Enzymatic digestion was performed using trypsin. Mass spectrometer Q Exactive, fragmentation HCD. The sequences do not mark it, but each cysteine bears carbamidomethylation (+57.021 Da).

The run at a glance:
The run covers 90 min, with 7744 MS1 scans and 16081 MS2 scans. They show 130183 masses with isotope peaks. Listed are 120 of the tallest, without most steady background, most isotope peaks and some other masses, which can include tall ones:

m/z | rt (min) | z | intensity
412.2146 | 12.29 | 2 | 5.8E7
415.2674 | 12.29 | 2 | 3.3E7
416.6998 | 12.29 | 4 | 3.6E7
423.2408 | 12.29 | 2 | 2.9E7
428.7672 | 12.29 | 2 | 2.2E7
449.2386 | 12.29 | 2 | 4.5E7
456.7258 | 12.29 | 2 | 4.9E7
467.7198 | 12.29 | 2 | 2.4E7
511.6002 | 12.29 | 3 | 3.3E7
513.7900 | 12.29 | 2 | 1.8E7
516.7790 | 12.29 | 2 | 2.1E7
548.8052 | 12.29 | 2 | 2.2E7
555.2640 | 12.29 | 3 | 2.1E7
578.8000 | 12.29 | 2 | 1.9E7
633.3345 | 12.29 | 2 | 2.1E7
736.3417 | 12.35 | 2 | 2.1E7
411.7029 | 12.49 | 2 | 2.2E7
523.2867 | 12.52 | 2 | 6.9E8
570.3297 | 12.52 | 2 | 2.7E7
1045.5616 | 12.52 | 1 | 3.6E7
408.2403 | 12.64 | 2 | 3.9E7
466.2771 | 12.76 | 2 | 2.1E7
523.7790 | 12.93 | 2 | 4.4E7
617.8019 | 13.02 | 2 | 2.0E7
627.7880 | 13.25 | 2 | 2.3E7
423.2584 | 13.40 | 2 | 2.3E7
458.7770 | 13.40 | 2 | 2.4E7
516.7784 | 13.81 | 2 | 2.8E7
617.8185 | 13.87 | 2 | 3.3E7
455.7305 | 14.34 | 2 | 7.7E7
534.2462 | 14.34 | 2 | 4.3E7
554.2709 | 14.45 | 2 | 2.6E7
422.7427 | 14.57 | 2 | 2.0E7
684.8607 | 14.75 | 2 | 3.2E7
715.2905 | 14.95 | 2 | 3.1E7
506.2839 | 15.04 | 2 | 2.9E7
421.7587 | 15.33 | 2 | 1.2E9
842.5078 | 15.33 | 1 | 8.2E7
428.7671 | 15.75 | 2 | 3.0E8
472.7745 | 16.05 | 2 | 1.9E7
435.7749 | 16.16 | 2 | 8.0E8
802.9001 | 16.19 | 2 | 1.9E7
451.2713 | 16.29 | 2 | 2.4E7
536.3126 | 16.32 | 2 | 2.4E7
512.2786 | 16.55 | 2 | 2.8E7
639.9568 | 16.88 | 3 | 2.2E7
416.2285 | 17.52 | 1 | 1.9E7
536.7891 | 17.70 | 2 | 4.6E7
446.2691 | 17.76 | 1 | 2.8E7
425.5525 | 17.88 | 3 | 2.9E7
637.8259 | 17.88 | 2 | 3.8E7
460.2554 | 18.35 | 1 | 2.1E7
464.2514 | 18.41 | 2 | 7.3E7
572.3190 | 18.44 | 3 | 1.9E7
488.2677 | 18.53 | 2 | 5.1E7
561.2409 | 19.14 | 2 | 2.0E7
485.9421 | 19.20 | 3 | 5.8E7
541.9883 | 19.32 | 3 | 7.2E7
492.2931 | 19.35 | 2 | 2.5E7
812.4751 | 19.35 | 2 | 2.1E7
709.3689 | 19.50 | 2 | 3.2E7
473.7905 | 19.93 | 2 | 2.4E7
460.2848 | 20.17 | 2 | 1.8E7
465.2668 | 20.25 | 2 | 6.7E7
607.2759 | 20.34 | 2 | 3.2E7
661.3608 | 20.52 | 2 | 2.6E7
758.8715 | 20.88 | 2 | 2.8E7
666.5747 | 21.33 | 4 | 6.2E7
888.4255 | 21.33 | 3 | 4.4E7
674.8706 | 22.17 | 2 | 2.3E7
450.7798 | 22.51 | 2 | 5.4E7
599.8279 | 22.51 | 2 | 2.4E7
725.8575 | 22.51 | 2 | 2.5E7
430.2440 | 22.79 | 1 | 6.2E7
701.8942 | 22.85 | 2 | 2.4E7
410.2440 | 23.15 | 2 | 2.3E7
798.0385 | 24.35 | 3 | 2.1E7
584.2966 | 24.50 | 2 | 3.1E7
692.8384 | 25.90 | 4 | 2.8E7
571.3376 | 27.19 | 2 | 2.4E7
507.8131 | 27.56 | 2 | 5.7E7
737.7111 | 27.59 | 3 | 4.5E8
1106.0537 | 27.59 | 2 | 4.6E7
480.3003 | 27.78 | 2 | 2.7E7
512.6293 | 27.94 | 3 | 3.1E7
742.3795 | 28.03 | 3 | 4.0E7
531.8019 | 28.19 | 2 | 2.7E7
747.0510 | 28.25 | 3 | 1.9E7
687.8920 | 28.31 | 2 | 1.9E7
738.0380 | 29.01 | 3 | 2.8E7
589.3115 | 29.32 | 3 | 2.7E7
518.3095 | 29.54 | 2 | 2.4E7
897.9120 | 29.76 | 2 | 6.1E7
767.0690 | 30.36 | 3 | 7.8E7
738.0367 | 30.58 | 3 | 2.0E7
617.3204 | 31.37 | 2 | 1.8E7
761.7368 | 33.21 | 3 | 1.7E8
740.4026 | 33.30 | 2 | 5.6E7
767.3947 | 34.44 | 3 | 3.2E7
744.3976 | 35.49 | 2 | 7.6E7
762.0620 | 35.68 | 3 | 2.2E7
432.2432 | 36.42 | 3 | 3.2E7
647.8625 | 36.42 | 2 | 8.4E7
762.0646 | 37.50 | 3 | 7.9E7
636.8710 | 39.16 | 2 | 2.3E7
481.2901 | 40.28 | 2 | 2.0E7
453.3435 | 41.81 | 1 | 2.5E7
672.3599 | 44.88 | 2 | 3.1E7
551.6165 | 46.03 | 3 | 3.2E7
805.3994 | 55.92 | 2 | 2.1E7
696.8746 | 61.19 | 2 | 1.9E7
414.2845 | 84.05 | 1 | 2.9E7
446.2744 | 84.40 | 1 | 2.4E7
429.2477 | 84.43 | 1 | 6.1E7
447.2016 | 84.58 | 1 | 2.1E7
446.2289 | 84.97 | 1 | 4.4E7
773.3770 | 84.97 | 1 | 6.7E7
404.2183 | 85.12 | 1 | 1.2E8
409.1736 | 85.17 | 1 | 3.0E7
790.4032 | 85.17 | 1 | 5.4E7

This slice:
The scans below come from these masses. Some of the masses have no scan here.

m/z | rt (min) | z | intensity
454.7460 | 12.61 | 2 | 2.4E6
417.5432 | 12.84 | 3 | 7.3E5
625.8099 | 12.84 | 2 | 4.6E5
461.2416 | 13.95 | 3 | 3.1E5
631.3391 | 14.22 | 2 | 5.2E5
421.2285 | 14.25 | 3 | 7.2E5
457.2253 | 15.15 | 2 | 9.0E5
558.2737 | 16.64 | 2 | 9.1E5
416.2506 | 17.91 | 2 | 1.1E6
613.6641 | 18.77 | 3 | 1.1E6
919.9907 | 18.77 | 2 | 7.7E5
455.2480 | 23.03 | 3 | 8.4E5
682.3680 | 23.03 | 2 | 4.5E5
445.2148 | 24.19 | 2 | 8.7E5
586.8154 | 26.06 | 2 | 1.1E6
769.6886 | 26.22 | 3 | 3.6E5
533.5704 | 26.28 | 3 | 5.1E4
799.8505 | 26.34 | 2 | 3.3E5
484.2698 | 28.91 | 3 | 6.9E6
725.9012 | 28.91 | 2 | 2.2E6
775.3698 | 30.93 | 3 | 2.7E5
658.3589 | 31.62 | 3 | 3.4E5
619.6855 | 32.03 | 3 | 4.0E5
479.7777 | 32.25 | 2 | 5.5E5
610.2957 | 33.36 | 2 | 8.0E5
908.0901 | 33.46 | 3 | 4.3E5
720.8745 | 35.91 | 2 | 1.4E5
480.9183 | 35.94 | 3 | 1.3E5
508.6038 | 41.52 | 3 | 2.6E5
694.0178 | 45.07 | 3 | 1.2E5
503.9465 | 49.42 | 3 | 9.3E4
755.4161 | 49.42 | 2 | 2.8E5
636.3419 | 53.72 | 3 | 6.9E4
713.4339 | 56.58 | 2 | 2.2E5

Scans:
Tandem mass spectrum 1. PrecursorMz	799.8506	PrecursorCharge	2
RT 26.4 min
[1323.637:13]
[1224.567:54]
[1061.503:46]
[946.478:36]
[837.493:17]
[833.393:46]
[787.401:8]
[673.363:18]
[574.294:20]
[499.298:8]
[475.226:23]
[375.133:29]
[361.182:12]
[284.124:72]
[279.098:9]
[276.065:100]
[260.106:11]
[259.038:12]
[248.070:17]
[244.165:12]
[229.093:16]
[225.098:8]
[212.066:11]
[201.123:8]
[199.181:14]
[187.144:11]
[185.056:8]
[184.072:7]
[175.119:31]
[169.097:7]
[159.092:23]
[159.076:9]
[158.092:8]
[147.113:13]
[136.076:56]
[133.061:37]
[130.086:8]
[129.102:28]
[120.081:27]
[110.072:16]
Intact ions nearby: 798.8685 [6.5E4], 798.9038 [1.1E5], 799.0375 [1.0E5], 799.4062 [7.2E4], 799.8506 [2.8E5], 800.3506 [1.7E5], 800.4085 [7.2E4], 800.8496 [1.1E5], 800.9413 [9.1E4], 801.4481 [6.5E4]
Match: DCVYDLCVVNGER, probability 99%
Annotated peaks:
[1323.637:13] [y_11]
[1224.567:54] [y_10]
[1061.503:46] [y_9]
[946.478:36] [y_8]
[837.493:17] [?]
[833.393:46] [y_7]
[787.401:8] [?]
[673.363:18] [y_6]
[574.294:20] [y_5]
[499.298:8] [?]
[475.226:23] [y_4]
[375.133:29] [b_3]
[361.182:12] [y_3]
[284.124:72] [?]
[279.098:9] [YD internal]
[276.065:100] [b_2]
[260.106:11] [CV internal]
[259.038:12] [?]
[248.070:17] [a_2]
[244.165:12] [?]
[229.093:16] [?]
[225.098:8] [?]
[212.066:11] [?]
[201.123:8] [?]
[199.181:14] [?]
[187.144:11] [?]
[185.056:8] [?]
[184.072:7] [?]
[175.119:31] [y_1]
[169.097:7] [?]
[159.092:23] [?]
[159.076:9] [?]
[158.092:8] [y_1-NH3]
[147.113:13] [?]
[136.076:56] [immonium Y]
[133.061:37] [?]
[130.086:8] [?]
[129.102:28] [?]
[120.081:27] [?]
[110.072:16] [?]

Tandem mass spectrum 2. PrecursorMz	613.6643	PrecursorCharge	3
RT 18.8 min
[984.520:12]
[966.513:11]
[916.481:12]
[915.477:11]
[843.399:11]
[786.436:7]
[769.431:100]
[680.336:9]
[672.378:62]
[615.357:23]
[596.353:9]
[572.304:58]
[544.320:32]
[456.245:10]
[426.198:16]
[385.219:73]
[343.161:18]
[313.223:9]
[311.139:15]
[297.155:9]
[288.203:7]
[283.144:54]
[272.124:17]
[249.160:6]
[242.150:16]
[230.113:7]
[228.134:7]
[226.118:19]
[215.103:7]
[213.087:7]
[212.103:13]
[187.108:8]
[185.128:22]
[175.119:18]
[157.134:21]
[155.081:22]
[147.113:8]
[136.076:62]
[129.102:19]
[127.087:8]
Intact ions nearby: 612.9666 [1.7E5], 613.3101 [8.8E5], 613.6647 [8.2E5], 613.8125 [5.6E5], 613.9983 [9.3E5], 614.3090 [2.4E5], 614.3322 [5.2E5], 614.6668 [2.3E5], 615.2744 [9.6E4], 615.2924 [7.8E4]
Match: IAGVDVQTAGGTPGAGAQIR, probability 99%
Annotated peaks:
[984.520:12] [y_11]
[966.513:11] [y_11-H2O]
[916.481:12] [?]
[915.477:11] [?]
[843.399:11] [?]
[786.436:7] [?]
[769.431:100] [y_8]
[680.336:9] [?]
[672.378:62] [y_7]
[615.357:23] [y_6]
[596.353:9] [?]
[572.304:58] [?]
[544.320:32] [y_5]
[456.245:10] [b_5]
[426.198:16] [?]
[385.219:73] [y_8²⁺]
[343.161:18] [DVQ internal]
[313.223:9] [?]
[311.139:15] [?]
[297.155:9] [?]
[288.203:7] [y_2]
[283.144:54] [?]
[272.124:17] [GVD internal]
[249.160:6] [?]
[242.150:16] [b_3]
[230.113:7] [QT internal]
[228.134:7] [VQ internal]
[226.118:19] [PGA internal]
[215.103:7] [VD internal]
[213.087:7] [?]
[212.103:13] [QT-H2O internal]
[187.108:8] [VD-CO internal]
[185.128:22] [b_2]
[175.119:18] [y_1]
[157.134:21] [a_2]
[155.081:22] [PG internal]
[147.113:8] [?]
[136.076:62] [?]
[129.102:19] [?]
[127.087:8] [PG-CO internal]

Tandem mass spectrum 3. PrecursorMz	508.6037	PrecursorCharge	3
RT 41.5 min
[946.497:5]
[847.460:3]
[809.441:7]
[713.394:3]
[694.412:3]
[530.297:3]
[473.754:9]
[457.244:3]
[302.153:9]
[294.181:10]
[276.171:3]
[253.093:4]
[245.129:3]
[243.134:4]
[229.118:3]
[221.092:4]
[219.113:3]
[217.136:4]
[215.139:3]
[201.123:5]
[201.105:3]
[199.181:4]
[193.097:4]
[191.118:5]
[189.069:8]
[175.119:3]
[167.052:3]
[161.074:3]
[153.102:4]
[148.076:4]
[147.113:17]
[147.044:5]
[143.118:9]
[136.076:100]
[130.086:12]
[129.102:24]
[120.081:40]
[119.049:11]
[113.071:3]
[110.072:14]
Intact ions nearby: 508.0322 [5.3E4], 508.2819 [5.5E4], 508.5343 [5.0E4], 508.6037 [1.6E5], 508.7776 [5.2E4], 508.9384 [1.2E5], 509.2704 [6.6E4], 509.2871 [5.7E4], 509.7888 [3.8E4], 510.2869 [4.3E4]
Match: YGMLIHDLSSIFK, probability 99%
Annotated peaks:
[946.497:5] [y_8]
[847.460:3] [?]
[809.441:7] [y_7]
[713.394:3] [?]
[694.412:3] [y_6]
[530.297:3] [y_9²⁺]
[473.754:9] [y_8²⁺]
[457.244:3] [?]
[302.153:9] [GML internal]
[294.181:10] [y_2]
[276.171:3] [y_2-H2O]
[253.093:4] [HD internal]
[245.129:3] [?]
[243.134:4] [?]
[229.118:3] [DL internal]
[221.092:4] [b_2]
[219.113:3] [?]
[217.136:4] [?]
[215.139:3] [?]
[201.123:5] [LS internal]
[201.105:3] [?]
[199.181:4] [?]
[193.097:4] [a_2]
[191.118:5] [?]
[189.069:8] [GM internal]
[175.119:3] [?]
[167.052:3] [?]
[161.074:3] [GM-CO internal]
[153.102:4] [?]
[148.076:4] [?]
[147.113:17] [y_1]
[147.044:5] [?]
[143.118:9] [?]
[136.076:100] [immonium Y]
[130.086:12] [y_1-NH3]
[129.102:24] [y_1-H2O]
[120.081:40] [immonium F]
[119.049:11] [?]
[113.071:3] [?]
[110.072:14] [immonium H]

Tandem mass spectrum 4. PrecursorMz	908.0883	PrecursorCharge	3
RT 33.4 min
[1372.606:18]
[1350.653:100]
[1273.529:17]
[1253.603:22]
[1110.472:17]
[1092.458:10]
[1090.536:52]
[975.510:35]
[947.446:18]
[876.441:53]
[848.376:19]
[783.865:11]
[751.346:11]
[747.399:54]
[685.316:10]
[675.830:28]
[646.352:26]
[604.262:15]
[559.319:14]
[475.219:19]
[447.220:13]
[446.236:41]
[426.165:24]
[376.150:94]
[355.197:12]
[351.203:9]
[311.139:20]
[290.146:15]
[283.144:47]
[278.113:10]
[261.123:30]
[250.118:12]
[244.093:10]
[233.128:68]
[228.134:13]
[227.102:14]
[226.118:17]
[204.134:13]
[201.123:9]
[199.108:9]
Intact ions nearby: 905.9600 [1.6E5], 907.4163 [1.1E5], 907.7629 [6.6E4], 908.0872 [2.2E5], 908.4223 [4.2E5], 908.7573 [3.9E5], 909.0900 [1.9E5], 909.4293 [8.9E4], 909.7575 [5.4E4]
Match: YFDPEKNESYVPYDVETSIGVDR, probability 99%
Annotated peaks:
[1372.606:18] [b_11]
[1350.653:100] [y_12]
[1273.529:17] [b_10]
[1253.603:22] [y_11]
[1110.472:17] [b_9]
[1092.458:10] [b_9-H2O]
[1090.536:52] [y_10]
[975.510:35] [y_9]
[947.446:18] [?]
[876.441:53] [y_8]
[848.376:19] [?]
[783.865:11] [?]
[751.346:11] [?]
[747.399:54] [y_7]
[685.316:10] [PEKNES internal]
[675.830:28] [y_12²⁺]
[646.352:26] [y_6]
[604.262:15] [PYDVE internal]
[559.319:14] [y_5]
[475.219:19] [VPYD internal]
[447.220:13] [SYVP internal]
[446.236:41] [y_4]
[426.165:24] [b_3]
[376.150:94] [PYD internal]
[355.197:12] [PEK internal]
[351.203:9] [?]
[311.139:20] [b_2]
[290.146:15] [y_2]
[283.144:47] [a_2]
[278.113:10] [?]
[261.123:30] [PY internal]
[250.118:12] [?]
[244.093:10] [NE internal]
[233.128:68] [PY-CO internal]
[228.134:13] [?]
[227.102:14] [PE internal]
[226.118:17] [?]
[204.134:13] [?]
[201.123:9] [SI internal]
[199.108:9] [PE-CO internal]

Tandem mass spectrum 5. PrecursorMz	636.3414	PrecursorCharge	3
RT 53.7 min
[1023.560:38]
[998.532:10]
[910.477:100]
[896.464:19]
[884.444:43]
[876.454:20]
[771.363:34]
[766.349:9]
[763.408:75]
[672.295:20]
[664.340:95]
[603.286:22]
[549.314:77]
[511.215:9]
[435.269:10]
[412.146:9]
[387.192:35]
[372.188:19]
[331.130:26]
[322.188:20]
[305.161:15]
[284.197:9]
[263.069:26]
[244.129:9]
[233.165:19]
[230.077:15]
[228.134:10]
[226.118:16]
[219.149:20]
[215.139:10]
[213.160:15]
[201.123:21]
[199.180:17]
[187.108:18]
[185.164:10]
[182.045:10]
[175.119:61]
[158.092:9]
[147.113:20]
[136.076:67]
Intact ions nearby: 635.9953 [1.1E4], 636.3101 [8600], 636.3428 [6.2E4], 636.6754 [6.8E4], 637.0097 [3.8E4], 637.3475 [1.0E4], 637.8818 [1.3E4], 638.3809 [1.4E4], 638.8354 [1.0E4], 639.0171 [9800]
Match: DKQGQDVLLFVDNIFR, probability 99%
Annotated peaks:
[1023.560:38] [y_8]
[998.532:10] [?]
[910.477:100] [y_7]
[896.464:19] [?]
[884.444:43] [b_8]
[876.454:20] [?]
[771.363:34] [b_7]
[766.349:9] [?]
[763.408:75] [y_6]
[672.295:20] [b_6]
[664.340:95] [y_5]
[603.286:22] [?]
[549.314:77] [y_4]
[511.215:9] [?]
[435.269:10] [y_3]
[412.146:9] [?]
[387.192:35] [?]
[372.188:19] [b_3]
[331.130:26] [?]
[322.188:20] [y_2]
[305.161:15] [y_2-NH3]
[284.197:9] [?]
[263.069:26] [?]
[244.129:9] [b_2]
[233.165:19] [?]
[230.077:15] [DN internal]
[228.134:10] [NI internal]
[226.118:16] [b_2-H2O]
[219.149:20] [?]
[215.139:10] [?]
[213.160:15] [VL internal]
[201.123:21] [?]
[199.180:17] [?]
[187.108:18] [?]
[185.164:10] [VL-CO internal]
[182.045:10] [?]
[175.119:61] [y_1]
[158.092:9] [y_1-NH3]
[147.113:20] [?]
[136.076:67] [?]

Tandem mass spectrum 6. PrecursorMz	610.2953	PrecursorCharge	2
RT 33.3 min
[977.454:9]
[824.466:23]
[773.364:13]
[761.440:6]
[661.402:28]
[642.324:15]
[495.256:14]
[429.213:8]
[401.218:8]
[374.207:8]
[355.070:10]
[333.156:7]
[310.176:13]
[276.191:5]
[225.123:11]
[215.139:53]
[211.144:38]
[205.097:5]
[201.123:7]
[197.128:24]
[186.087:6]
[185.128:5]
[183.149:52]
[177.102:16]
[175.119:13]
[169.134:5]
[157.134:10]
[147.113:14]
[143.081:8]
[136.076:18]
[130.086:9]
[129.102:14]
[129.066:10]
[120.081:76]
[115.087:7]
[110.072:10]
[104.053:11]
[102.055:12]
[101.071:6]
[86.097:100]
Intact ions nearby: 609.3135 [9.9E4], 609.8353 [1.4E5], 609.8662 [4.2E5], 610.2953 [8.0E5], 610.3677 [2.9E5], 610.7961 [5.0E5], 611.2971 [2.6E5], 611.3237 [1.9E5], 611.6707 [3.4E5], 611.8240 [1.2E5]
Match: EIGFMFGQYK, probability 99%
Annotated peaks:
[977.454:9] [y_8]
[824.466:23] [?]
[773.364:13] [y_6]
[761.440:6] [?]
[661.402:28] [?]
[642.324:15] [y_5]
[495.256:14] [y_4]
[429.213:8] [b_4-H2O]
[401.218:8] [?]
[374.207:8] [?]
[355.070:10] [?]
[333.156:7] [FGQ internal]
[310.176:13] [y_2]
[276.191:5] [?]
[225.123:11] [b_2-H2O]
[215.139:53] [a_2]
[211.144:38] [?]
[205.097:5] [GF internal]
[201.123:7] [?]
[197.128:24] [?]
[186.087:6] [GQ internal]
[185.128:5] [?]
[183.149:52] [?]
[177.102:16] [GF-CO internal]
[175.119:13] [?]
[169.134:5] [?]
[157.134:10] [?]
[147.113:14] [y_1]
[143.081:8] [?]
[136.076:18] [immonium Y]
[130.086:9] [y_1-NH3]
[129.102:14] [y_1-H2O]
[129.066:10] [?]
[120.081:76] [immonium F]
[115.087:7] [?]
[110.072:10] [?]
[104.053:11] [immonium M]
[102.055:12] [a_1]
[101.071:6] [immonium Q]
[86.097:100] [immonium L/I]

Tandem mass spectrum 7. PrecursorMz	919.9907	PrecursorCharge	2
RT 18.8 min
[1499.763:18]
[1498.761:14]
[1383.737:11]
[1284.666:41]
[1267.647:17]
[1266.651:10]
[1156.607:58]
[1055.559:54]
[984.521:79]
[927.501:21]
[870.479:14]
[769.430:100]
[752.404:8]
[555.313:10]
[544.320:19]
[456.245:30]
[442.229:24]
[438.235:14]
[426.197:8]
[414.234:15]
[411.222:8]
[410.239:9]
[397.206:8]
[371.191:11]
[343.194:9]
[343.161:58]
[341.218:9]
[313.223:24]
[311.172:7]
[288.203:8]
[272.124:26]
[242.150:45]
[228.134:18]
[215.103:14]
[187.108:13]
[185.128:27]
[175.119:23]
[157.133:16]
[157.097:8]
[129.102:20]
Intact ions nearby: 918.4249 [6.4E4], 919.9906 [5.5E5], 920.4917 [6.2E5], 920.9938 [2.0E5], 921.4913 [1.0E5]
Same neutral mass as scan 2, in a different charge state and at about the same time. Recurring here: that scan's b_2, b_3, b_5, y_1, y_2, y_5, y_8 and y_11.
Match: IAGVDVQTAGGTPGAGAQIR, probability 99%
Annotated peaks:
[1499.763:18] [y_16+i]
[1498.761:14] [y_16]
[1383.737:11] [y_15]
[1284.666:41] [y_14]
[1267.647:17] [y_14-NH3]
[1266.651:10] [y_14-H2O]
[1156.607:58] [y_13]
[1055.559:54] [y_12]
[984.521:79] [y_11]
[927.501:21] [y_10]
[870.479:14] [y_9]
[769.430:100] [y_8]
[752.404:8] [y_8-NH3]
[555.313:10] [b_6]
[544.320:19] [y_5]
[456.245:30] [b_5]
[442.229:24] [VDVQ internal]
[438.235:14] [b_5-H2O]
[426.197:8] [?]
[414.234:15] [?]
[411.222:8] [?]
[410.239:9] [?]
[397.206:8] [?]
[371.191:11] [GVDV internal]
[343.194:9] [?]
[343.161:58] [DVQ internal]
[341.218:9] [b_4]
[313.223:24] [a_4]
[311.172:7] [?]
[288.203:8] [y_2]
[272.124:26] [GVD internal]
[242.150:45] [b_3]
[228.134:18] [VQ internal]
[215.103:14] [VD internal]
[187.108:13] [VD-CO internal]
[185.128:27] [b_2]
[175.119:23] [y_1]
[157.133:16] [a_2]
[157.097:8] [GV internal]
[129.102:20] [GV-CO internal]

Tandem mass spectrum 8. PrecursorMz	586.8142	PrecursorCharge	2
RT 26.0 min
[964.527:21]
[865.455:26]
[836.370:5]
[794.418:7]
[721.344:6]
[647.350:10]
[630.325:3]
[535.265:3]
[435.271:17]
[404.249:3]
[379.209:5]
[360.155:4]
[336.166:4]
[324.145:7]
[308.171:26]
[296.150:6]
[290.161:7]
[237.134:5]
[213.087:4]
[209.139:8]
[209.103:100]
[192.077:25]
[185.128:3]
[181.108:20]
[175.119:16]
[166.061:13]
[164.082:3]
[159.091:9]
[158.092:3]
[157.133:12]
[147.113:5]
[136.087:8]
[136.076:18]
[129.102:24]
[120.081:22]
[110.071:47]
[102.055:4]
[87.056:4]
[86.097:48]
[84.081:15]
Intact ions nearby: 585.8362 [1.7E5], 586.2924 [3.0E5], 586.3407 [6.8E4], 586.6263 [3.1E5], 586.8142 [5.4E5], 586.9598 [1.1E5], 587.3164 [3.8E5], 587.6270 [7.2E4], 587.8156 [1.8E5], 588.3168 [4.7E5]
Match: AHVAFPDFLR, probability 99%
Annotated peaks:
[964.527:21] [y_8]
[865.455:26] [y_7]
[836.370:5] [?]
[794.418:7] [y_6]
[721.344:6] [?]
[647.350:10] [y_5]
[630.325:3] [y_5-NH3]
[535.265:3] [?]
[435.271:17] [y_3]
[404.249:3] [?]
[379.209:5] [b_4]
[360.155:4] [FPD internal]
[336.166:4] [?]
[324.145:7] [?]
[308.171:26] [b_3]
[296.150:6] [?]
[290.161:7] [b_3-H2O]
[237.134:5] [HV internal]
[213.087:4] [PD internal]
[209.139:8] [HV-CO internal]
[209.103:100] [b_2]
[192.077:25] [?]
[185.128:3] [?]
[181.108:20] [a_2]
[175.119:16] [y_1]
[166.061:13] [?]
[164.082:3] [?]
[159.091:9] [?]
[158.092:3] [y_1-NH3]
[157.133:12] [?]
[147.113:5] [?]
[136.087:8] [?]
[136.076:18] [?]
[129.102:24] [?]
[120.081:22] [immonium F]
[110.071:47] [immonium H]
[102.055:4] [?]
[87.056:4] [?]
[86.097:48] [immonium L/I]
[84.081:15] [?]

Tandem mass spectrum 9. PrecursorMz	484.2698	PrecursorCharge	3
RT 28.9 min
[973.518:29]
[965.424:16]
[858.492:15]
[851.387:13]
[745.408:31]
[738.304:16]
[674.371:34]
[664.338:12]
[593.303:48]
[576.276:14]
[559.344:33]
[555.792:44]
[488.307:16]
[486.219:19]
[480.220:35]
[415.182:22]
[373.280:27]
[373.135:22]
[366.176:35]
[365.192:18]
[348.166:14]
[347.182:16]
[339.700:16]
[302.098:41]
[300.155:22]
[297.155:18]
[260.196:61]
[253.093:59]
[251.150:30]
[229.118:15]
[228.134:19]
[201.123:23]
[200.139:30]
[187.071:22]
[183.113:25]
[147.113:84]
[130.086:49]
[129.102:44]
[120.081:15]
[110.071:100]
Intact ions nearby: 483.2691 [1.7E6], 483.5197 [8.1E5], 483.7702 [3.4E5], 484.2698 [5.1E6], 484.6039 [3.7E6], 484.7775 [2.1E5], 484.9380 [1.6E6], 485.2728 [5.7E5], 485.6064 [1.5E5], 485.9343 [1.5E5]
Match: INLHDIADADIIK, probability 99%
Annotated peaks:
[973.518:29] [y_9]
[965.424:16] [?]
[858.492:15] [y_8]
[851.387:13] [?]
[745.408:31] [y_7]
[738.304:16] [?]
[674.371:34] [y_6]
[664.338:12] [?]
[593.303:48] [b_5]
[576.276:14] [b_5-NH3]
[559.344:33] [y_5]
[555.792:44] [y_10²⁺]
[488.307:16] [y_4]
[486.219:19] [?]
[480.220:35] [NLHD internal]
[415.182:22] [DIAD internal]
[373.280:27] [y_3]
[373.135:22] [ADAD internal]
[366.176:35] [LHD internal]
[365.192:18] [NLH internal]
[348.166:14] [?]
[347.182:16] [?]
[339.700:16] [?]
[302.098:41] [DAD internal]
[300.155:22] [DIA internal]
[297.155:18] [b_5²⁺]
[260.196:61] [y_2]
[253.093:59] [HD internal]
[251.150:30] [LH internal]
[229.118:15] [DI internal]
[228.134:19] [b_2]
[201.123:23] [DI-CO internal]
[200.139:30] [a_2]
[187.071:22] [AD internal]
[183.113:25] [?]
[147.113:84] [y_1]
[130.086:49] [y_1-NH3]
[129.102:44] [y_1-H2O]
[120.081:15] [?]
[110.071:100] [immonium H]

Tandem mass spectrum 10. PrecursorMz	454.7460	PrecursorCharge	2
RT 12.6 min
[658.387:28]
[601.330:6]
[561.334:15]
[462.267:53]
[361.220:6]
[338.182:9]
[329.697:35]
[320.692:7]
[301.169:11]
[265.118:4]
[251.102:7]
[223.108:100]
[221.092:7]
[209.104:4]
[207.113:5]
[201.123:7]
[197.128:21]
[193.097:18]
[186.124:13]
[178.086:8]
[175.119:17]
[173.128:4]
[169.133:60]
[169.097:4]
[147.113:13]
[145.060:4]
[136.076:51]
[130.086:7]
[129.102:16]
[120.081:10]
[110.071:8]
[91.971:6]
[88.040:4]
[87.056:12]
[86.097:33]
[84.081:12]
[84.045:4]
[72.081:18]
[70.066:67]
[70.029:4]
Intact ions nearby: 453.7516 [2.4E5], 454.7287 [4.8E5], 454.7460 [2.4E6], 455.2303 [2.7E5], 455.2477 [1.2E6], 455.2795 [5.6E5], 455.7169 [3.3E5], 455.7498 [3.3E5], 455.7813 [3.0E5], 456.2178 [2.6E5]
Match: SYPVTVSR, probability 99%
Annotated peaks:
[658.387:28] [y_6]
[601.330:6] [?]
[561.334:15] [y_5]
[462.267:53] [y_4]
[361.220:6] [y_3]
[338.182:9] [?]
[329.697:35] [y_6²⁺]
[320.692:7] [y_6-H2O²⁺]
[301.169:11] [?]
[265.118:4] [?]
[251.102:7] [b_2]
[223.108:100] [a_2]
[221.092:7] [?]
[209.104:4] [?]
[207.113:5] [?]
[201.123:7] [VT internal]
[197.128:21] [PV internal]
[193.097:18] [?]
[186.124:13] [?]
[178.086:8] [?]
[175.119:17] [y_1]
[173.128:4] [VT-CO internal]
[169.133:60] [PV-CO internal]
[169.097:4] [?]
[147.113:13] [?]
[145.060:4] [?]
[136.076:51] [immonium Y]
[130.086:7] [?]
[129.102:16] [?]
[120.081:10] [?]
[110.071:8] [?]
[91.971:6] [?]
[88.040:4] [?]
[87.056:12] [?]
[86.097:33] [?]
[84.081:12] [?]
[84.045:4] [?]
[72.081:18] [immonium V]
[70.066:67] [immonium P]
[70.029:4] [?]

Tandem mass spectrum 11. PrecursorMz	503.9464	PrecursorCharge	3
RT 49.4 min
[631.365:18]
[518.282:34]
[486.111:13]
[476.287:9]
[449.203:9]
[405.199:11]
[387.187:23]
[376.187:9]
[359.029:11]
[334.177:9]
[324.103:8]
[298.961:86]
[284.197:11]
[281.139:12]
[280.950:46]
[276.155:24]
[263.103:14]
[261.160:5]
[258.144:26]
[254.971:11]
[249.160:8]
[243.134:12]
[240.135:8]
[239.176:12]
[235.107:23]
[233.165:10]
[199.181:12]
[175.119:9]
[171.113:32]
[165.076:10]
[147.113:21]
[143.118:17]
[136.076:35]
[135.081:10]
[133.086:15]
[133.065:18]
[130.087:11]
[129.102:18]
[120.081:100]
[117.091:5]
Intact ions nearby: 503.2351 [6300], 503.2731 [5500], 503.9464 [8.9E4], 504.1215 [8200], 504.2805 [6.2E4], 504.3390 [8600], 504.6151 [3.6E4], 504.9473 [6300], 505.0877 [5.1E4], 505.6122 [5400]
Match: VALYGIDFLIEEK, probability 98%
Annotated peaks:
[631.365:18] [y_5]
[518.282:34] [y_4]
[486.111:13] [?]
[476.287:9] [?]
[449.203:9] [YGID internal]
[405.199:11] [y_3]
[387.187:23] [y_3-H2O]
[376.187:9] [IDF internal]
[359.029:11] [?]
[334.177:9] [LYG internal]
[324.103:8] [?]
[298.961:86] [?]
[284.197:11] [b_3]
[281.139:12] [?]
[280.950:46] [?]
[276.155:24] [y_2]
[263.103:14] [DF internal]
[261.160:5] [FL internal]
[258.144:26] [y_2-H2O]
[254.971:11] [?]
[249.160:8] [?]
[243.134:12] [IE internal]
[240.135:8] [?]
[239.176:12] [?]
[235.107:23] [DF-CO internal]
[233.165:10] [FL-CO internal]
[199.181:12] [?]
[175.119:9] [?]
[171.113:32] [b_2]
[165.076:10] [?]
[147.113:21] [y_1]
[143.118:17] [a_2]
[136.076:35] [immonium Y]
[135.081:10] [?]
[133.086:15] [?]
[133.065:18] [?]
[130.087:11] [y_1-NH3]
[129.102:18] [y_1-H2O]
[120.081:100] [immonium F]
[117.091:5] [?]

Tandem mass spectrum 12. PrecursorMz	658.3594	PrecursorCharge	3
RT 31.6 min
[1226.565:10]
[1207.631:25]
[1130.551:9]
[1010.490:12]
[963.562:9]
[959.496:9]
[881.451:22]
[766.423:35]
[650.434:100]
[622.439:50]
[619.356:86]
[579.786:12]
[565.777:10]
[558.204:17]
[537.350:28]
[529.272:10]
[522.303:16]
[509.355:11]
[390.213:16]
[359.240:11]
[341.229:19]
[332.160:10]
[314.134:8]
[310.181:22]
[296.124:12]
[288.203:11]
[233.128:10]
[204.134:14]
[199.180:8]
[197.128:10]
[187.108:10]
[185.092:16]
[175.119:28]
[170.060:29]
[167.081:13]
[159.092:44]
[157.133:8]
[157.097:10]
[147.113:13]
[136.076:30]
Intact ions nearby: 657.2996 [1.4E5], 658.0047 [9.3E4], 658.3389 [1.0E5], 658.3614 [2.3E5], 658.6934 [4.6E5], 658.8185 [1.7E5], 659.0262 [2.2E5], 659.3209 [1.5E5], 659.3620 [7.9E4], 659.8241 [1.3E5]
Match: no peptide assigned

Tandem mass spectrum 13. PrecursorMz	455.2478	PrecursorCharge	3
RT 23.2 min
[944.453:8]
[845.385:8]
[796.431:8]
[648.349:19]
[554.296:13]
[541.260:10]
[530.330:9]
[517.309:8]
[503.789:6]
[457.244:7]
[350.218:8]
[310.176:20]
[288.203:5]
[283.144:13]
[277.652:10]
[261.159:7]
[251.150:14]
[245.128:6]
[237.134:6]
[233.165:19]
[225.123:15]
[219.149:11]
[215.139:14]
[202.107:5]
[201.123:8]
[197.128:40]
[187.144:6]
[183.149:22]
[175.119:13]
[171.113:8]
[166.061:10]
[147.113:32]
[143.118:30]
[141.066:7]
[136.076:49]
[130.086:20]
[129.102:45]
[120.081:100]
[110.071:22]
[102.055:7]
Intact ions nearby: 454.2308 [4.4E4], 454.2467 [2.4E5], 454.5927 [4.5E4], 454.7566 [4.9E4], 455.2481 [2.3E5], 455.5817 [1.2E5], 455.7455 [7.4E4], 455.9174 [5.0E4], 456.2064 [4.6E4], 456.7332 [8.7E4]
Match: ELDPIKNPFYK, probability 99%
Annotated peaks:
[944.453:8] [?]
[845.385:8] [?]
[796.431:8] [y_6]
[648.349:19] [?]
[554.296:13] [y_4]
[541.260:10] [?]
[530.330:9] [?]
[517.309:8] [?]
[503.789:6] [y_8²⁺]
[457.244:7] [y_3]
[350.218:8] [?]
[310.176:20] [y_2]
[288.203:5] [?]
[283.144:13] [?]
[277.652:10] [y_4²⁺]
[261.159:7] [?]
[251.150:14] [?]
[245.128:6] [PF internal]
[237.134:6] [?]
[233.165:19] [?]
[225.123:15] [b_2-H2O]
[219.149:11] [?]
[215.139:14] [a_2]
[202.107:5] [?]
[201.123:8] [?]
[197.128:40] [?]
[187.144:6] [?]
[183.149:22] [?]
[175.119:13] [?]
[171.113:8] [?]
[166.061:10] [?]
[147.113:32] [y_1]
[143.118:30] [?]
[141.066:7] [?]
[136.076:49] [immonium Y]
[130.086:20] [y_1-NH3]
[129.102:45] [y_1-H2O]
[120.081:100] [immonium F]
[110.071:22] [?]
[102.055:7] [a_1]

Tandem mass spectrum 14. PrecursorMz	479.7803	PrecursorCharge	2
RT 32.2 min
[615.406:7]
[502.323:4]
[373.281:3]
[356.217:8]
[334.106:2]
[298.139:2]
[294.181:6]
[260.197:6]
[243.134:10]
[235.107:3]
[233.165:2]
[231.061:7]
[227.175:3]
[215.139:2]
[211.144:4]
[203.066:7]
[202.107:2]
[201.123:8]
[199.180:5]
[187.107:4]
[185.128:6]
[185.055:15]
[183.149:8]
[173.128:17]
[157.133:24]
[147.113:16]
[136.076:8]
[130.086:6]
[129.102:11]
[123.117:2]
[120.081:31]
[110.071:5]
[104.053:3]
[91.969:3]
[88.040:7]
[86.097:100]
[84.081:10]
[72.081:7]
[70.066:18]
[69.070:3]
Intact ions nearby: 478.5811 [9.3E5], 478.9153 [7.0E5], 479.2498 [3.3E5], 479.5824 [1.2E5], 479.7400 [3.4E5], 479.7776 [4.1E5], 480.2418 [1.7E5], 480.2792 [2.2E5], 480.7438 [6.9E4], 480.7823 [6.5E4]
Match: DDIIEIIK, probability 90%
Annotated peaks:
[615.406:7] [y_5]
[502.323:4] [y_4]
[373.281:3] [y_3]
[356.217:8] [IIE internal]
[334.106:2] [?]
[298.139:2] [?]
[294.181:6] [?]
[260.197:6] [y_2]
[243.134:10] [IE internal]
[235.107:3] [?]
[233.165:2] [?]
[231.061:7] [b_2]
[227.175:3] [II internal]
[215.139:2] [IE-CO internal]
[211.144:4] [?]
[203.066:7] [a_2]
[202.107:2] [?]
[201.123:8] [?]
[199.180:5] [II-CO internal]
[187.107:4] [?]
[185.128:6] [?]
[185.055:15] [?]
[183.149:8] [?]
[173.128:17] [?]
[157.133:24] [?]
[147.113:16] [y_1]
[136.076:8] [?]
[130.086:6] [y_1-NH3]
[129.102:11] [y_1-H2O]
[123.117:2] [?]
[120.081:31] [?]
[110.071:5] [?]
[104.053:3] [?]
[91.969:3] [?]
[88.040:7] [a_1]
[86.097:100] [immonium L/I]
[84.081:10] [immonium K-NH3]
[72.081:7] [?]
[70.066:18] [?]
[69.070:3] [?]

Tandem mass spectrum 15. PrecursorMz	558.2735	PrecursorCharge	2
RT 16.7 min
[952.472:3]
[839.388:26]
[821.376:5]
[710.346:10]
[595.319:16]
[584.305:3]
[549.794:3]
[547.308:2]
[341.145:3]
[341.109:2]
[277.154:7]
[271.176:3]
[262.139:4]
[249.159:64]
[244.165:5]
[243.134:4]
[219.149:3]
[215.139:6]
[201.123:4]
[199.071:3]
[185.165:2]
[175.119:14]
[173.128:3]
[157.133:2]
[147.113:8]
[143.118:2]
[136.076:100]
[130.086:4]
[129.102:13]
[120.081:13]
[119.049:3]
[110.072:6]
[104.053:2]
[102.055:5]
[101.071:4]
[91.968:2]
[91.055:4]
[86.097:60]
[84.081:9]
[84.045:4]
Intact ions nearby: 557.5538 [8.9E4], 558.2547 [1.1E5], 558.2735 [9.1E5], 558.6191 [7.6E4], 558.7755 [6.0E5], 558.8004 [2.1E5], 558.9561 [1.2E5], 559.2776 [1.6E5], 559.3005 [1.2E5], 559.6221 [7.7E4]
Match: YIEDGSYLR, probability 99%
Annotated peaks:
[952.472:3] [y_8]
[839.388:26] [y_7]
[821.376:5] [y_7-H2O]
[710.346:10] [y_6]
[595.319:16] [y_5]
[584.305:3] [?]
[549.794:3] [?]
[547.308:2] [?]
[341.145:3] [?]
[341.109:2] [?]
[277.154:7] [b_2]
[271.176:3] [y_2-NH3]
[262.139:4] [?]
[249.159:64] [a_2]
[244.165:5] [?]
[243.134:4] [IE internal]
[219.149:3] [?]
[215.139:6] [IE-CO internal]
[201.123:4] [?]
[199.071:3] [?]
[185.165:2] [?]
[175.119:14] [y_1]
[173.128:3] [?]
[157.133:2] [?]
[147.113:8] [?]
[143.118:2] [?]
[136.076:100] [immonium Y]
[130.086:4] [?]
[129.102:13] [?]
[120.081:13] [?]
[119.049:3] [?]
[110.072:6] [?]
[104.053:2] [?]
[102.055:5] [immonium E]
[101.071:4] [?]
[91.968:2] [?]
[91.055:4] [?]
[86.097:60] [immonium L/I]
[84.081:9] [?]
[84.045:4] [immonium E-H2O]

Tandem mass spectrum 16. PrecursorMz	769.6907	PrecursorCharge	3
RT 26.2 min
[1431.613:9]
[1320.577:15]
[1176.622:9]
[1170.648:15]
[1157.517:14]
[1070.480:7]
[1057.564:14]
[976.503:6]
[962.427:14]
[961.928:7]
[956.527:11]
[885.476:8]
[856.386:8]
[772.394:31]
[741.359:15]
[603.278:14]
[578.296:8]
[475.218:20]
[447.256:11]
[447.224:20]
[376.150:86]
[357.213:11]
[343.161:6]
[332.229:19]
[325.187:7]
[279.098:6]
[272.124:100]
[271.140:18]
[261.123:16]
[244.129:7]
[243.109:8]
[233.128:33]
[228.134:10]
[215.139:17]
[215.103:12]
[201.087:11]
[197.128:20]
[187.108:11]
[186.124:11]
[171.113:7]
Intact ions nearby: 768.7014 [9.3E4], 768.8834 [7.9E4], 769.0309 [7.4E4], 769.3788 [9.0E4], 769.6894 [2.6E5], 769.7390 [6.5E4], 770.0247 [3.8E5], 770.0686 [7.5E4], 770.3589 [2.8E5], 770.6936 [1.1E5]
Match: AAEIPYDVQYSDVDYMDGKK, probability 99%
Annotated peaks:
[1431.613:9] [y_12-NH3]
[1320.577:15] [y_11]
[1176.622:9] [?]
[1170.648:15] [?]
[1157.517:14] [y_10]
[1070.480:7] [y_9]
[1057.564:14] [?]
[976.503:6] [?]
[962.427:14] [y_16²⁺+i]
[961.928:7] [y_16²⁺]
[956.527:11] [?]
[885.476:8] [?]
[856.386:8] [y_7]
[772.394:31] [?]
[741.359:15] [y_6]
[603.278:14] [PYDVQ internal]
[578.296:8] [y_5]
[475.218:20] [PYDV internal]
[447.256:11] [y_4]
[447.224:20] [?]
[376.150:86] [PYD internal]
[357.213:11] [?]
[343.161:6] [DVQ internal]
[332.229:19] [y_3]
[325.187:7] [?]
[279.098:6] [?]
[272.124:100] [b_3]
[271.140:18] [?]
[261.123:16] [?]
[244.129:7] [a_3]
[243.109:8] [?]
[233.128:33] [?]
[228.134:10] [?]
[215.139:17] [?]
[215.103:12] [?]
[201.087:11] [?]
[197.128:20] [?]
[187.108:11] [?]
[186.124:11] [?]
[171.113:7] [?]
Probable second peptide in the scan: VNGVLTALPVSEAGGR (2+), giving b_3 271.140, y_8 772.394, y_9 885.476, y_11 1057.564, y_12 1170.648

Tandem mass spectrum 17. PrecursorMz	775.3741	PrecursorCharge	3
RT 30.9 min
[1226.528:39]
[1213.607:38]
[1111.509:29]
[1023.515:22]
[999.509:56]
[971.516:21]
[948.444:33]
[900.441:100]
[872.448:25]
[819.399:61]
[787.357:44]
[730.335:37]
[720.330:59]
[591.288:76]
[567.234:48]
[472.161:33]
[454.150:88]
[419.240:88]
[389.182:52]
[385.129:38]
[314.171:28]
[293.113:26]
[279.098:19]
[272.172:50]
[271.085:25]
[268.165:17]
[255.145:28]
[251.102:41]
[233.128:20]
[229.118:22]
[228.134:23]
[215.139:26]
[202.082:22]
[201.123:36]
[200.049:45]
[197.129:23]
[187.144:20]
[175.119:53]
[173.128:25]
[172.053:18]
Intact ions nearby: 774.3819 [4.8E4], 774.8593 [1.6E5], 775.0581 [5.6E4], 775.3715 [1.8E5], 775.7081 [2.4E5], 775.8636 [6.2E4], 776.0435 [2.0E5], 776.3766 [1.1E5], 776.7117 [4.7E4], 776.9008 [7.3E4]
Match: TIRDEDGIVVDYEVEGDFPR, probability 99%
Annotated peaks:
[1226.528:39] [y_10]
[1213.607:38] [b_11]
[1111.509:29] [y_9]
[1023.515:22] [?]
[999.509:56] [b_9]
[971.516:21] [a_9]
[948.444:33] [y_8]
[900.441:100] [b_8]
[872.448:25] [a_8]
[819.399:61] [y_7]
[787.357:44] [b_7]
[730.335:37] [b_6]
[720.330:59] [y_6]
[591.288:76] [y_5]
[567.234:48] [?]
[472.161:33] [?]
[454.150:88] [?]
[419.240:88] [y_3]
[389.182:52] [?]
[385.129:38] [?]
[314.171:28] [VVD internal]
[293.113:26] [YE internal]
[279.098:19] [DY internal]
[272.172:50] [y_2]
[271.085:25] [?]
[268.165:17] [?]
[255.145:28] [y_2-NH3]
[251.102:41] [DY-CO internal]
[233.128:20] [?]
[229.118:22] [EV internal]
[228.134:23] [?]
[215.139:26] [b_2]
[202.082:22] [?]
[201.123:36] [EV-CO internal]
[200.049:45] [?]
[197.129:23] [b_2-H2O]
[187.144:20] [a_2]
[175.119:53] [y_1]
[173.128:25] [?]
[172.053:18] [?]

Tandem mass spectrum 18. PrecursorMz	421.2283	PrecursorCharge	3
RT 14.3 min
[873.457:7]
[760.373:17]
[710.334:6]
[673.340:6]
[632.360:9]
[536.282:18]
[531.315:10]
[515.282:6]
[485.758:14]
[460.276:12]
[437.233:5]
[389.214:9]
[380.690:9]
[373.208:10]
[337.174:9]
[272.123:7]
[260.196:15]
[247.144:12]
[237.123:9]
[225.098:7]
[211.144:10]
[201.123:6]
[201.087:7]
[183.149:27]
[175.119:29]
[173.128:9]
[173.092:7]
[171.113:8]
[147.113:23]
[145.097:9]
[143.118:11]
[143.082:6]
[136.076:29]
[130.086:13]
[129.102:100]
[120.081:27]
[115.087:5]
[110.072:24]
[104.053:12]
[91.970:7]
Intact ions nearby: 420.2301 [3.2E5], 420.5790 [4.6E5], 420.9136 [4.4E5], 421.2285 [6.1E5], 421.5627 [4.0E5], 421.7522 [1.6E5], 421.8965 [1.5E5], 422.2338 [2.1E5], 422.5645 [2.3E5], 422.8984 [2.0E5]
Match: KYPLSHFVDR, probability 99%
Annotated peaks:
[873.457:7] [b_7]
[760.373:17] [y_6]
[710.334:6] [?]
[673.340:6] [y_5]
[632.360:9] [?]
[536.282:18] [y_4]
[531.315:10] [?]
[515.282:6] [?]
[485.758:14] [y_8²⁺]
[460.276:12] [?]
[437.233:5] [b_7²⁺]
[389.214:9] [b_3]
[380.690:9] [y_6²⁺]
[373.208:10] [?]
[337.174:9] [y_5²⁺]
[272.123:7] [?]
[260.196:15] [?]
[247.144:12] [?]
[237.123:9] [?]
[225.098:7] [?]
[211.144:10] [?]
[201.123:6] [?]
[201.087:7] [?]
[183.149:27] [?]
[175.119:29] [y_1]
[173.128:9] [?]
[173.092:7] [?]
[171.113:8] [?]
[147.113:23] [?]
[145.097:9] [?]
[143.118:11] [?]
[143.082:6] [?]
[136.076:29] [immonium Y]
[130.086:13] [?]
[129.102:100] [?]
[120.081:27] [immonium F]
[115.087:5] [?]
[110.072:24] [immonium H]
[104.053:12] [?]
[91.970:7] [?]

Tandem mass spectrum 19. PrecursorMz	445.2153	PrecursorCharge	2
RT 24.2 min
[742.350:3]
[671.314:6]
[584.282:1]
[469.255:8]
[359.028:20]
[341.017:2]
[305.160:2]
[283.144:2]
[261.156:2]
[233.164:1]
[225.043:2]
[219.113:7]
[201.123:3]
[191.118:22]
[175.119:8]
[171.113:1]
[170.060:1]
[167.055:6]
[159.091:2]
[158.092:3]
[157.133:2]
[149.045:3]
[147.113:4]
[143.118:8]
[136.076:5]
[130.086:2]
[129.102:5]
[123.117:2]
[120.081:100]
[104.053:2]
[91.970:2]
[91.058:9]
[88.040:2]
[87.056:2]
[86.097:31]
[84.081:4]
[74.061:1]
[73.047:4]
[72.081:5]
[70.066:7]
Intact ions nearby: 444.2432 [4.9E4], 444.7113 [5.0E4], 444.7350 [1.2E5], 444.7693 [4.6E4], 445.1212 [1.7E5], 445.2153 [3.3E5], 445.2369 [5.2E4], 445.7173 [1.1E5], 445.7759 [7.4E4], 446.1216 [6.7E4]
Match: FASDFFR, probability 99%
Annotated peaks:
[742.350:3] [y_6]
[671.314:6] [y_5]
[584.282:1] [y_4]
[469.255:8] [y_3]
[359.028:20] [?]
[341.017:2] [?]
[305.160:2] [y_2-NH3]
[283.144:2] [?]
[261.156:2] [?]
[233.164:1] [?]
[225.043:2] [?]
[219.113:7] [b_2]
[201.123:3] [?]
[191.118:22] [a_2]
[175.119:8] [y_1]
[171.113:1] [?]
[170.060:1] [?]
[167.055:6] [?]
[159.091:2] [?]
[158.092:3] [y_1-NH3]
[157.133:2] [?]
[149.045:3] [?]
[147.113:4] [?]
[143.118:8] [?]
[136.076:5] [?]
[130.086:2] [?]
[129.102:5] [?]
[123.117:2] [?]
[120.081:100] [immonium F]
[104.053:2] [?]
[91.970:2] [?]
[91.058:9] [?]
[88.040:2] [immonium D]
[87.056:2] [?]
[86.097:31] [?]
[84.081:4] [?]
[74.061:1] [?]
[73.047:4] [?]
[72.081:5] [?]
[70.066:7] [?]

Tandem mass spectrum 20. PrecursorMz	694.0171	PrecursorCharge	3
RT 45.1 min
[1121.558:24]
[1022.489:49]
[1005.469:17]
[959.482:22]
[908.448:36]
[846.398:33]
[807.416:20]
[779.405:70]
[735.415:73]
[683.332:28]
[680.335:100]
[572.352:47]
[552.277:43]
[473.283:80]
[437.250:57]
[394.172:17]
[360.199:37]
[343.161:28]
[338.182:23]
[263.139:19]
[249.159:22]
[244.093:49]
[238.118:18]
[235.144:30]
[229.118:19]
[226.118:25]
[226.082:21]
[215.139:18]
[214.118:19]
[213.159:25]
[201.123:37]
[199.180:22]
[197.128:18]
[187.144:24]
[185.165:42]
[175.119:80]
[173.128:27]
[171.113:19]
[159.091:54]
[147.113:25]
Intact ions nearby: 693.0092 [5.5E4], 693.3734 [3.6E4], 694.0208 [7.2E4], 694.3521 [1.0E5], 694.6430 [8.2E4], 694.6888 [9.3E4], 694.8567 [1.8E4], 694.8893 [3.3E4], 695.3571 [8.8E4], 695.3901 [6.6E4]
Match: GPTAVQEYIVNEVQDVYR, probability 99%
Annotated peaks:
[1121.558:24] [y_9]
[1022.489:49] [y_8]
[1005.469:17] [y_8-NH3]
[959.482:22] [b_9]
[908.448:36] [y_7]
[846.398:33] [b_8]
[807.416:20] [?]
[779.405:70] [y_6]
[735.415:73] [?]
[683.332:28] [b_7]
[680.335:100] [y_5]
[572.352:47] [?]
[552.277:43] [y_4]
[473.283:80] [?]
[437.250:57] [y_3]
[394.172:17] [?]
[360.199:37] [?]
[343.161:28] [VNE internal]
[338.182:23] [y_2]
[263.139:19] [VY internal]
[249.159:22] [?]
[244.093:49] [NE internal]
[238.118:18] [b_3-H2O]
[235.144:30] [VY-CO internal]
[229.118:19] [EV internal]
[226.118:25] [?]
[226.082:21] [NE-H2O internal]
[215.139:18] [?]
[214.118:19] [VN internal]
[213.159:25] [IV internal]
[201.123:37] [EV-CO internal]
[199.180:22] [?]
[197.128:18] [?]
[187.144:24] [?]
[185.165:42] [IV-CO internal]
[175.119:80] [y_1]
[173.128:27] [?]
[171.113:19] [AV internal]
[159.091:54] [?]
[147.113:25] [?]

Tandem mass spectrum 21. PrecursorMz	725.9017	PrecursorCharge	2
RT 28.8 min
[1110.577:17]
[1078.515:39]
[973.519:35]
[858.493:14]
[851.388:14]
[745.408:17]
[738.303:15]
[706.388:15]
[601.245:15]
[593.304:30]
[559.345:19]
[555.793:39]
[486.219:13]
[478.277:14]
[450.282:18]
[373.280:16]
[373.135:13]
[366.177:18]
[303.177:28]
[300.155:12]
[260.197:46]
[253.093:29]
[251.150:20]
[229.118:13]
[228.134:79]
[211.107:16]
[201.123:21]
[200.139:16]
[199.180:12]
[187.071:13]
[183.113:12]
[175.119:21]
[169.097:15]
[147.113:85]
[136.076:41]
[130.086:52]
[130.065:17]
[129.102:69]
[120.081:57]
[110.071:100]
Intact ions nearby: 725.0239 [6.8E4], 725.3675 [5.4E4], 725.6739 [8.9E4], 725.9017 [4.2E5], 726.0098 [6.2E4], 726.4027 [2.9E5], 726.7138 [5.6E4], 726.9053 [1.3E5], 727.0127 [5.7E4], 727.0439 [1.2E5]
Same neutral mass as scan 9, in a different charge state and at about the same time. The peaks in common include scan 9's y_1, y_2, y_3, y_5, y_7, y_8, y_9 and y_10²⁺.
Match: INLHDIADADIIK, probability 99%
Annotated peaks:
[1110.577:17] [y_10]
[1078.515:39] [b_10]
[973.519:35] [y_9]
[858.493:14] [y_8]
[851.388:14] [?]
[745.408:17] [y_7]
[738.303:15] [?]
[706.388:15] [b_6]
[601.245:15] [?]
[593.304:30] [b_5]
[559.345:19] [y_5]
[555.793:39] [y_10²⁺]
[486.219:13] [?]
[478.277:14] [b_4]
[450.282:18] [a_4]
[373.280:16] [y_3]
[373.135:13] [ADAD internal]
[366.177:18] [LHD internal]
[303.177:28] [?]
[300.155:12] [DIA internal]
[260.197:46] [y_2]
[253.093:29] [HD internal]
[251.150:20] [LH internal]
[229.118:13] [DI internal]
[228.134:79] [b_2]
[211.107:16] [b_2-NH3]
[201.123:21] [DI-CO internal]
[200.139:16] [a_2]
[199.180:12] [?]
[187.071:13] [AD internal]
[183.113:12] [?]
[175.119:21] [?]
[169.097:15] [?]
[147.113:85] [y_1]
[136.076:41] [?]
[130.086:52] [y_1-NH3]
[130.065:17] [?]
[129.102:69] [y_1-H2O]
[120.081:57] [?]
[110.071:100] [immonium H]

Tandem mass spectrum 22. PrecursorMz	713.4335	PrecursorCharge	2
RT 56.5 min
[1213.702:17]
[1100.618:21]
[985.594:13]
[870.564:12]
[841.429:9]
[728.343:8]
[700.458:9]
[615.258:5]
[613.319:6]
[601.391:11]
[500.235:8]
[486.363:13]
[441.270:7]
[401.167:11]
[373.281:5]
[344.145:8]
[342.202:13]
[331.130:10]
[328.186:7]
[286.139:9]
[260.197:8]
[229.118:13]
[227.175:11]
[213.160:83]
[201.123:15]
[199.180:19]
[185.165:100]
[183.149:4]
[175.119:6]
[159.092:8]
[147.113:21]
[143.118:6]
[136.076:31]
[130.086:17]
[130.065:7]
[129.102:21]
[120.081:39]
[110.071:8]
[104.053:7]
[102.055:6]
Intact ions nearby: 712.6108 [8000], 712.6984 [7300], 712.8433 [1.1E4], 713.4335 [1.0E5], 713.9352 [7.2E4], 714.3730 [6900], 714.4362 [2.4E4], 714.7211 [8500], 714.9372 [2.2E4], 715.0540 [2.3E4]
Match: VLIDDGLVDLLIK, probability 99%
Annotated peaks:
[1213.702:17] [y_11]
[1100.618:21] [y_10]
[985.594:13] [y_9]
[870.564:12] [y_8]
[841.429:9] [?]
[728.343:8] [?]
[700.458:9] [y_6]
[615.258:5] [?]
[613.319:6] [b_6]
[601.391:11] [y_5]
[500.235:8] [?]
[486.363:13] [y_4]
[441.270:7] [b_4]
[401.167:11] [IDDG internal]
[373.281:5] [y_3]
[344.145:8] [IDD internal]
[342.202:13] [LID internal]
[331.130:10] [?]
[328.186:7] [LVD internal]
[286.139:9] [DGL internal]
[260.197:8] [y_2]
[229.118:13] [ID internal]
[227.175:11] [LI internal]
[213.160:83] [b_2]
[201.123:15] [ID-CO internal]
[199.180:19] [LI-CO internal]
[185.165:100] [a_2]
[183.149:4] [?]
[175.119:6] [?]
[159.092:8] [?]
[147.113:21] [y_1]
[143.118:6] [?]
[136.076:31] [?]
[130.086:17] [y_1-NH3]
[130.065:7] [?]
[129.102:21] [y_1-H2O]
[120.081:39] [?]
[110.071:8] [?]
[104.053:7] [?]
[102.055:6] [?]

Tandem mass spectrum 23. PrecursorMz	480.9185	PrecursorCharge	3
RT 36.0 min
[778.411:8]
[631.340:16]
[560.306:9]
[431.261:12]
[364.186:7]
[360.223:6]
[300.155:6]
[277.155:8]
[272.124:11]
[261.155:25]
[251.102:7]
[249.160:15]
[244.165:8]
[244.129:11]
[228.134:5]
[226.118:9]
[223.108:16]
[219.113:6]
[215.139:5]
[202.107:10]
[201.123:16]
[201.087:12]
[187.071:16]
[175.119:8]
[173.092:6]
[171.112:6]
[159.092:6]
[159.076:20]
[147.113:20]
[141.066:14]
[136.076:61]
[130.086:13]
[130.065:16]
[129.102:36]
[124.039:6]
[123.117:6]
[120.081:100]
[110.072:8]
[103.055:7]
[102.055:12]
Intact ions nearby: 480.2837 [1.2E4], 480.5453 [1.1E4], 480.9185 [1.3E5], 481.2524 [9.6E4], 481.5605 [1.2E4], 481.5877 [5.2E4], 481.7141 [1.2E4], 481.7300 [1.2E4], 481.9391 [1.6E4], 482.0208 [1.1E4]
Match: GEISYLFAEAVNK, probability 99%
Annotated peaks:
[778.411:8] [y_7]
[631.340:16] [y_6]
[560.306:9] [y_5]
[431.261:12] [y_4]
[364.186:7] [ISY internal]
[360.223:6] [y_3]
[300.155:6] [b_3]
[277.155:8] [YL internal]
[272.124:11] [AEA internal]
[261.155:25] [y_2]
[251.102:7] [SY internal]
[249.160:15] [YL-CO internal]
[244.165:8] [?]
[244.129:11] [y_2-NH3]
[228.134:5] [?]
[226.118:9] [?]
[223.108:16] [SY-CO internal]
[219.113:6] [FA internal]
[215.139:5] [?]
[202.107:10] [?]
[201.123:16] [IS internal]
[201.087:12] [AE internal]
[187.071:16] [b_2]
[175.119:8] [?]
[173.092:6] [AE-CO internal]
[171.112:6] [AV internal]
[159.092:6] [?]
[159.076:20] [a_2]
[147.113:20] [y_1]
[141.066:14] [?]
[136.076:61] [immonium Y]
[130.086:13] [y_1-NH3]
[130.065:16] [?]
[129.102:36] [y_1-H2O]
[124.039:6] [?]
[123.117:6] [?]
[120.081:100] [immonium F]
[110.072:8] [?]
[103.055:7] [?]
[102.055:12] [immonium E]

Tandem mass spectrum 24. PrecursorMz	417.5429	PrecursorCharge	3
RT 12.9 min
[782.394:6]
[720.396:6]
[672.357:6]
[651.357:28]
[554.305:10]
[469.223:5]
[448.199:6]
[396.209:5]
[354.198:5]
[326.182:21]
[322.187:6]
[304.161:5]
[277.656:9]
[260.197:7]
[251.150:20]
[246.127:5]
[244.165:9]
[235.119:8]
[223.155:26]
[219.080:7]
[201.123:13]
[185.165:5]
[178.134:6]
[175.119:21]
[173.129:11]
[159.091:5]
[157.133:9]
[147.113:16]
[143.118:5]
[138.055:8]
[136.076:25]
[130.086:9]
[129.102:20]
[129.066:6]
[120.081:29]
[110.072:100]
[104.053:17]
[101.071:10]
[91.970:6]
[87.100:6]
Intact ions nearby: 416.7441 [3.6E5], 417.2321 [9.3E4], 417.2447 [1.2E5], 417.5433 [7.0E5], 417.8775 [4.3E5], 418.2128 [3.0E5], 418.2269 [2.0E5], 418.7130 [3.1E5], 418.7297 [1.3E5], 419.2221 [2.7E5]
Match: HLAM[Oxidation]MPHLER, probability 98%
Annotated peaks:
[782.394:6] [y_6]
[720.396:6] [?]
[672.357:6] [?]
[651.357:28] [y_5]
[554.305:10] [y_4]
[469.223:5] [b_4]
[448.199:6] [?]
[396.209:5] [prec-CH4SO³⁺]
[354.198:5] [?]
[326.182:21] [y_5²⁺]
[322.187:6] [b_3]
[304.161:5] [y_2]
[277.656:9] [y_4²⁺]
[260.197:7] [?]
[251.150:20] [b_2]
[246.127:5] [?]
[244.165:9] [?]
[235.119:8] [PH internal]
[223.155:26] [a_2]
[219.080:7] [AM[Oxidation] internal]
[201.123:13] [?]
[185.165:5] [?]
[178.134:6] [?]
[175.119:21] [y_1]
[173.129:11] [?]
[159.091:5] [?]
[157.133:9] [?]
[147.113:16] [?]
[143.118:5] [?]
[138.055:8] [?]
[136.076:25] [?]
[130.086:9] [?]
[129.102:20] [?]
[129.066:6] [?]
[120.081:29] [?]
[110.072:100] [immonium H]
[104.053:17] [immonium M]
[101.071:10] [?]
[91.970:6] [?]
[87.100:6] [?]

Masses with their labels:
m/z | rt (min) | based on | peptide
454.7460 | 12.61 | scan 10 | SYPVTVSR
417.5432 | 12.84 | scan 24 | HLAM[Oxidation]MPHLER
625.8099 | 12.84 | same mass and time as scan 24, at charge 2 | HLAM[Oxidation]MPHLER
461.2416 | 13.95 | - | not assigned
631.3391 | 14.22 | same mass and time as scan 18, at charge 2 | KYPLSHFVDR
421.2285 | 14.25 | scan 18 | KYPLSHFVDR
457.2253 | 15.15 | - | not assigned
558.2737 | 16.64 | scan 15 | YIEDGSYLR
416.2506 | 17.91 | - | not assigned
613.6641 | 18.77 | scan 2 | IAGVDVQTAGGTPGAGAQIR
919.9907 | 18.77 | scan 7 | IAGVDVQTAGGTPGAGAQIR
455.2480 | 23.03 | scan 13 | ELDPIKNPFYK
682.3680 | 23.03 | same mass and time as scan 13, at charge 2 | ELDPIKNPFYK
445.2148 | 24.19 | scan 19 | FASDFFR
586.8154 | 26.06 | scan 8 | AHVAFPDFLR
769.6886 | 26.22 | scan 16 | AAEIPYDVQYSDVDYMDGKK
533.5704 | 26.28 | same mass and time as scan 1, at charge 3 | DCVYDLCVVNGER
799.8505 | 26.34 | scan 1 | DCVYDLCVVNGER
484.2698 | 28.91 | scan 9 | INLHDIADADIIK
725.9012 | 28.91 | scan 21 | INLHDIADADIIK
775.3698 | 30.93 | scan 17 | TIRDEDGIVVDYEVEGDFPR
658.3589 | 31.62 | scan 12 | not assigned
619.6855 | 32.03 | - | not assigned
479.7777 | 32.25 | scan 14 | DDIIEIIK
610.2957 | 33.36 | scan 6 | EIGFMFGQYK
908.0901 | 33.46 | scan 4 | YFDPEKNESYVPYDVETSIGVDR
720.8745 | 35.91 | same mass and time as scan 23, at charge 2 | GEISYLFAEAVNK
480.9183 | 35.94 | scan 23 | GEISYLFAEAVNK
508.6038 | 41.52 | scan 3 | YGMLIHDLSSIFK
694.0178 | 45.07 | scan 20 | GPTAVQEYIVNEVQDVYR
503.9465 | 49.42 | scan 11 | VALYGIDFLIEEK
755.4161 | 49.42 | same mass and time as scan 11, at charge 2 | VALYGIDFLIEEK
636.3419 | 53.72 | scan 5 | DKQGQDVLLFVDNIFR
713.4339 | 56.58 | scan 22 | VLIDDGLVDLLIK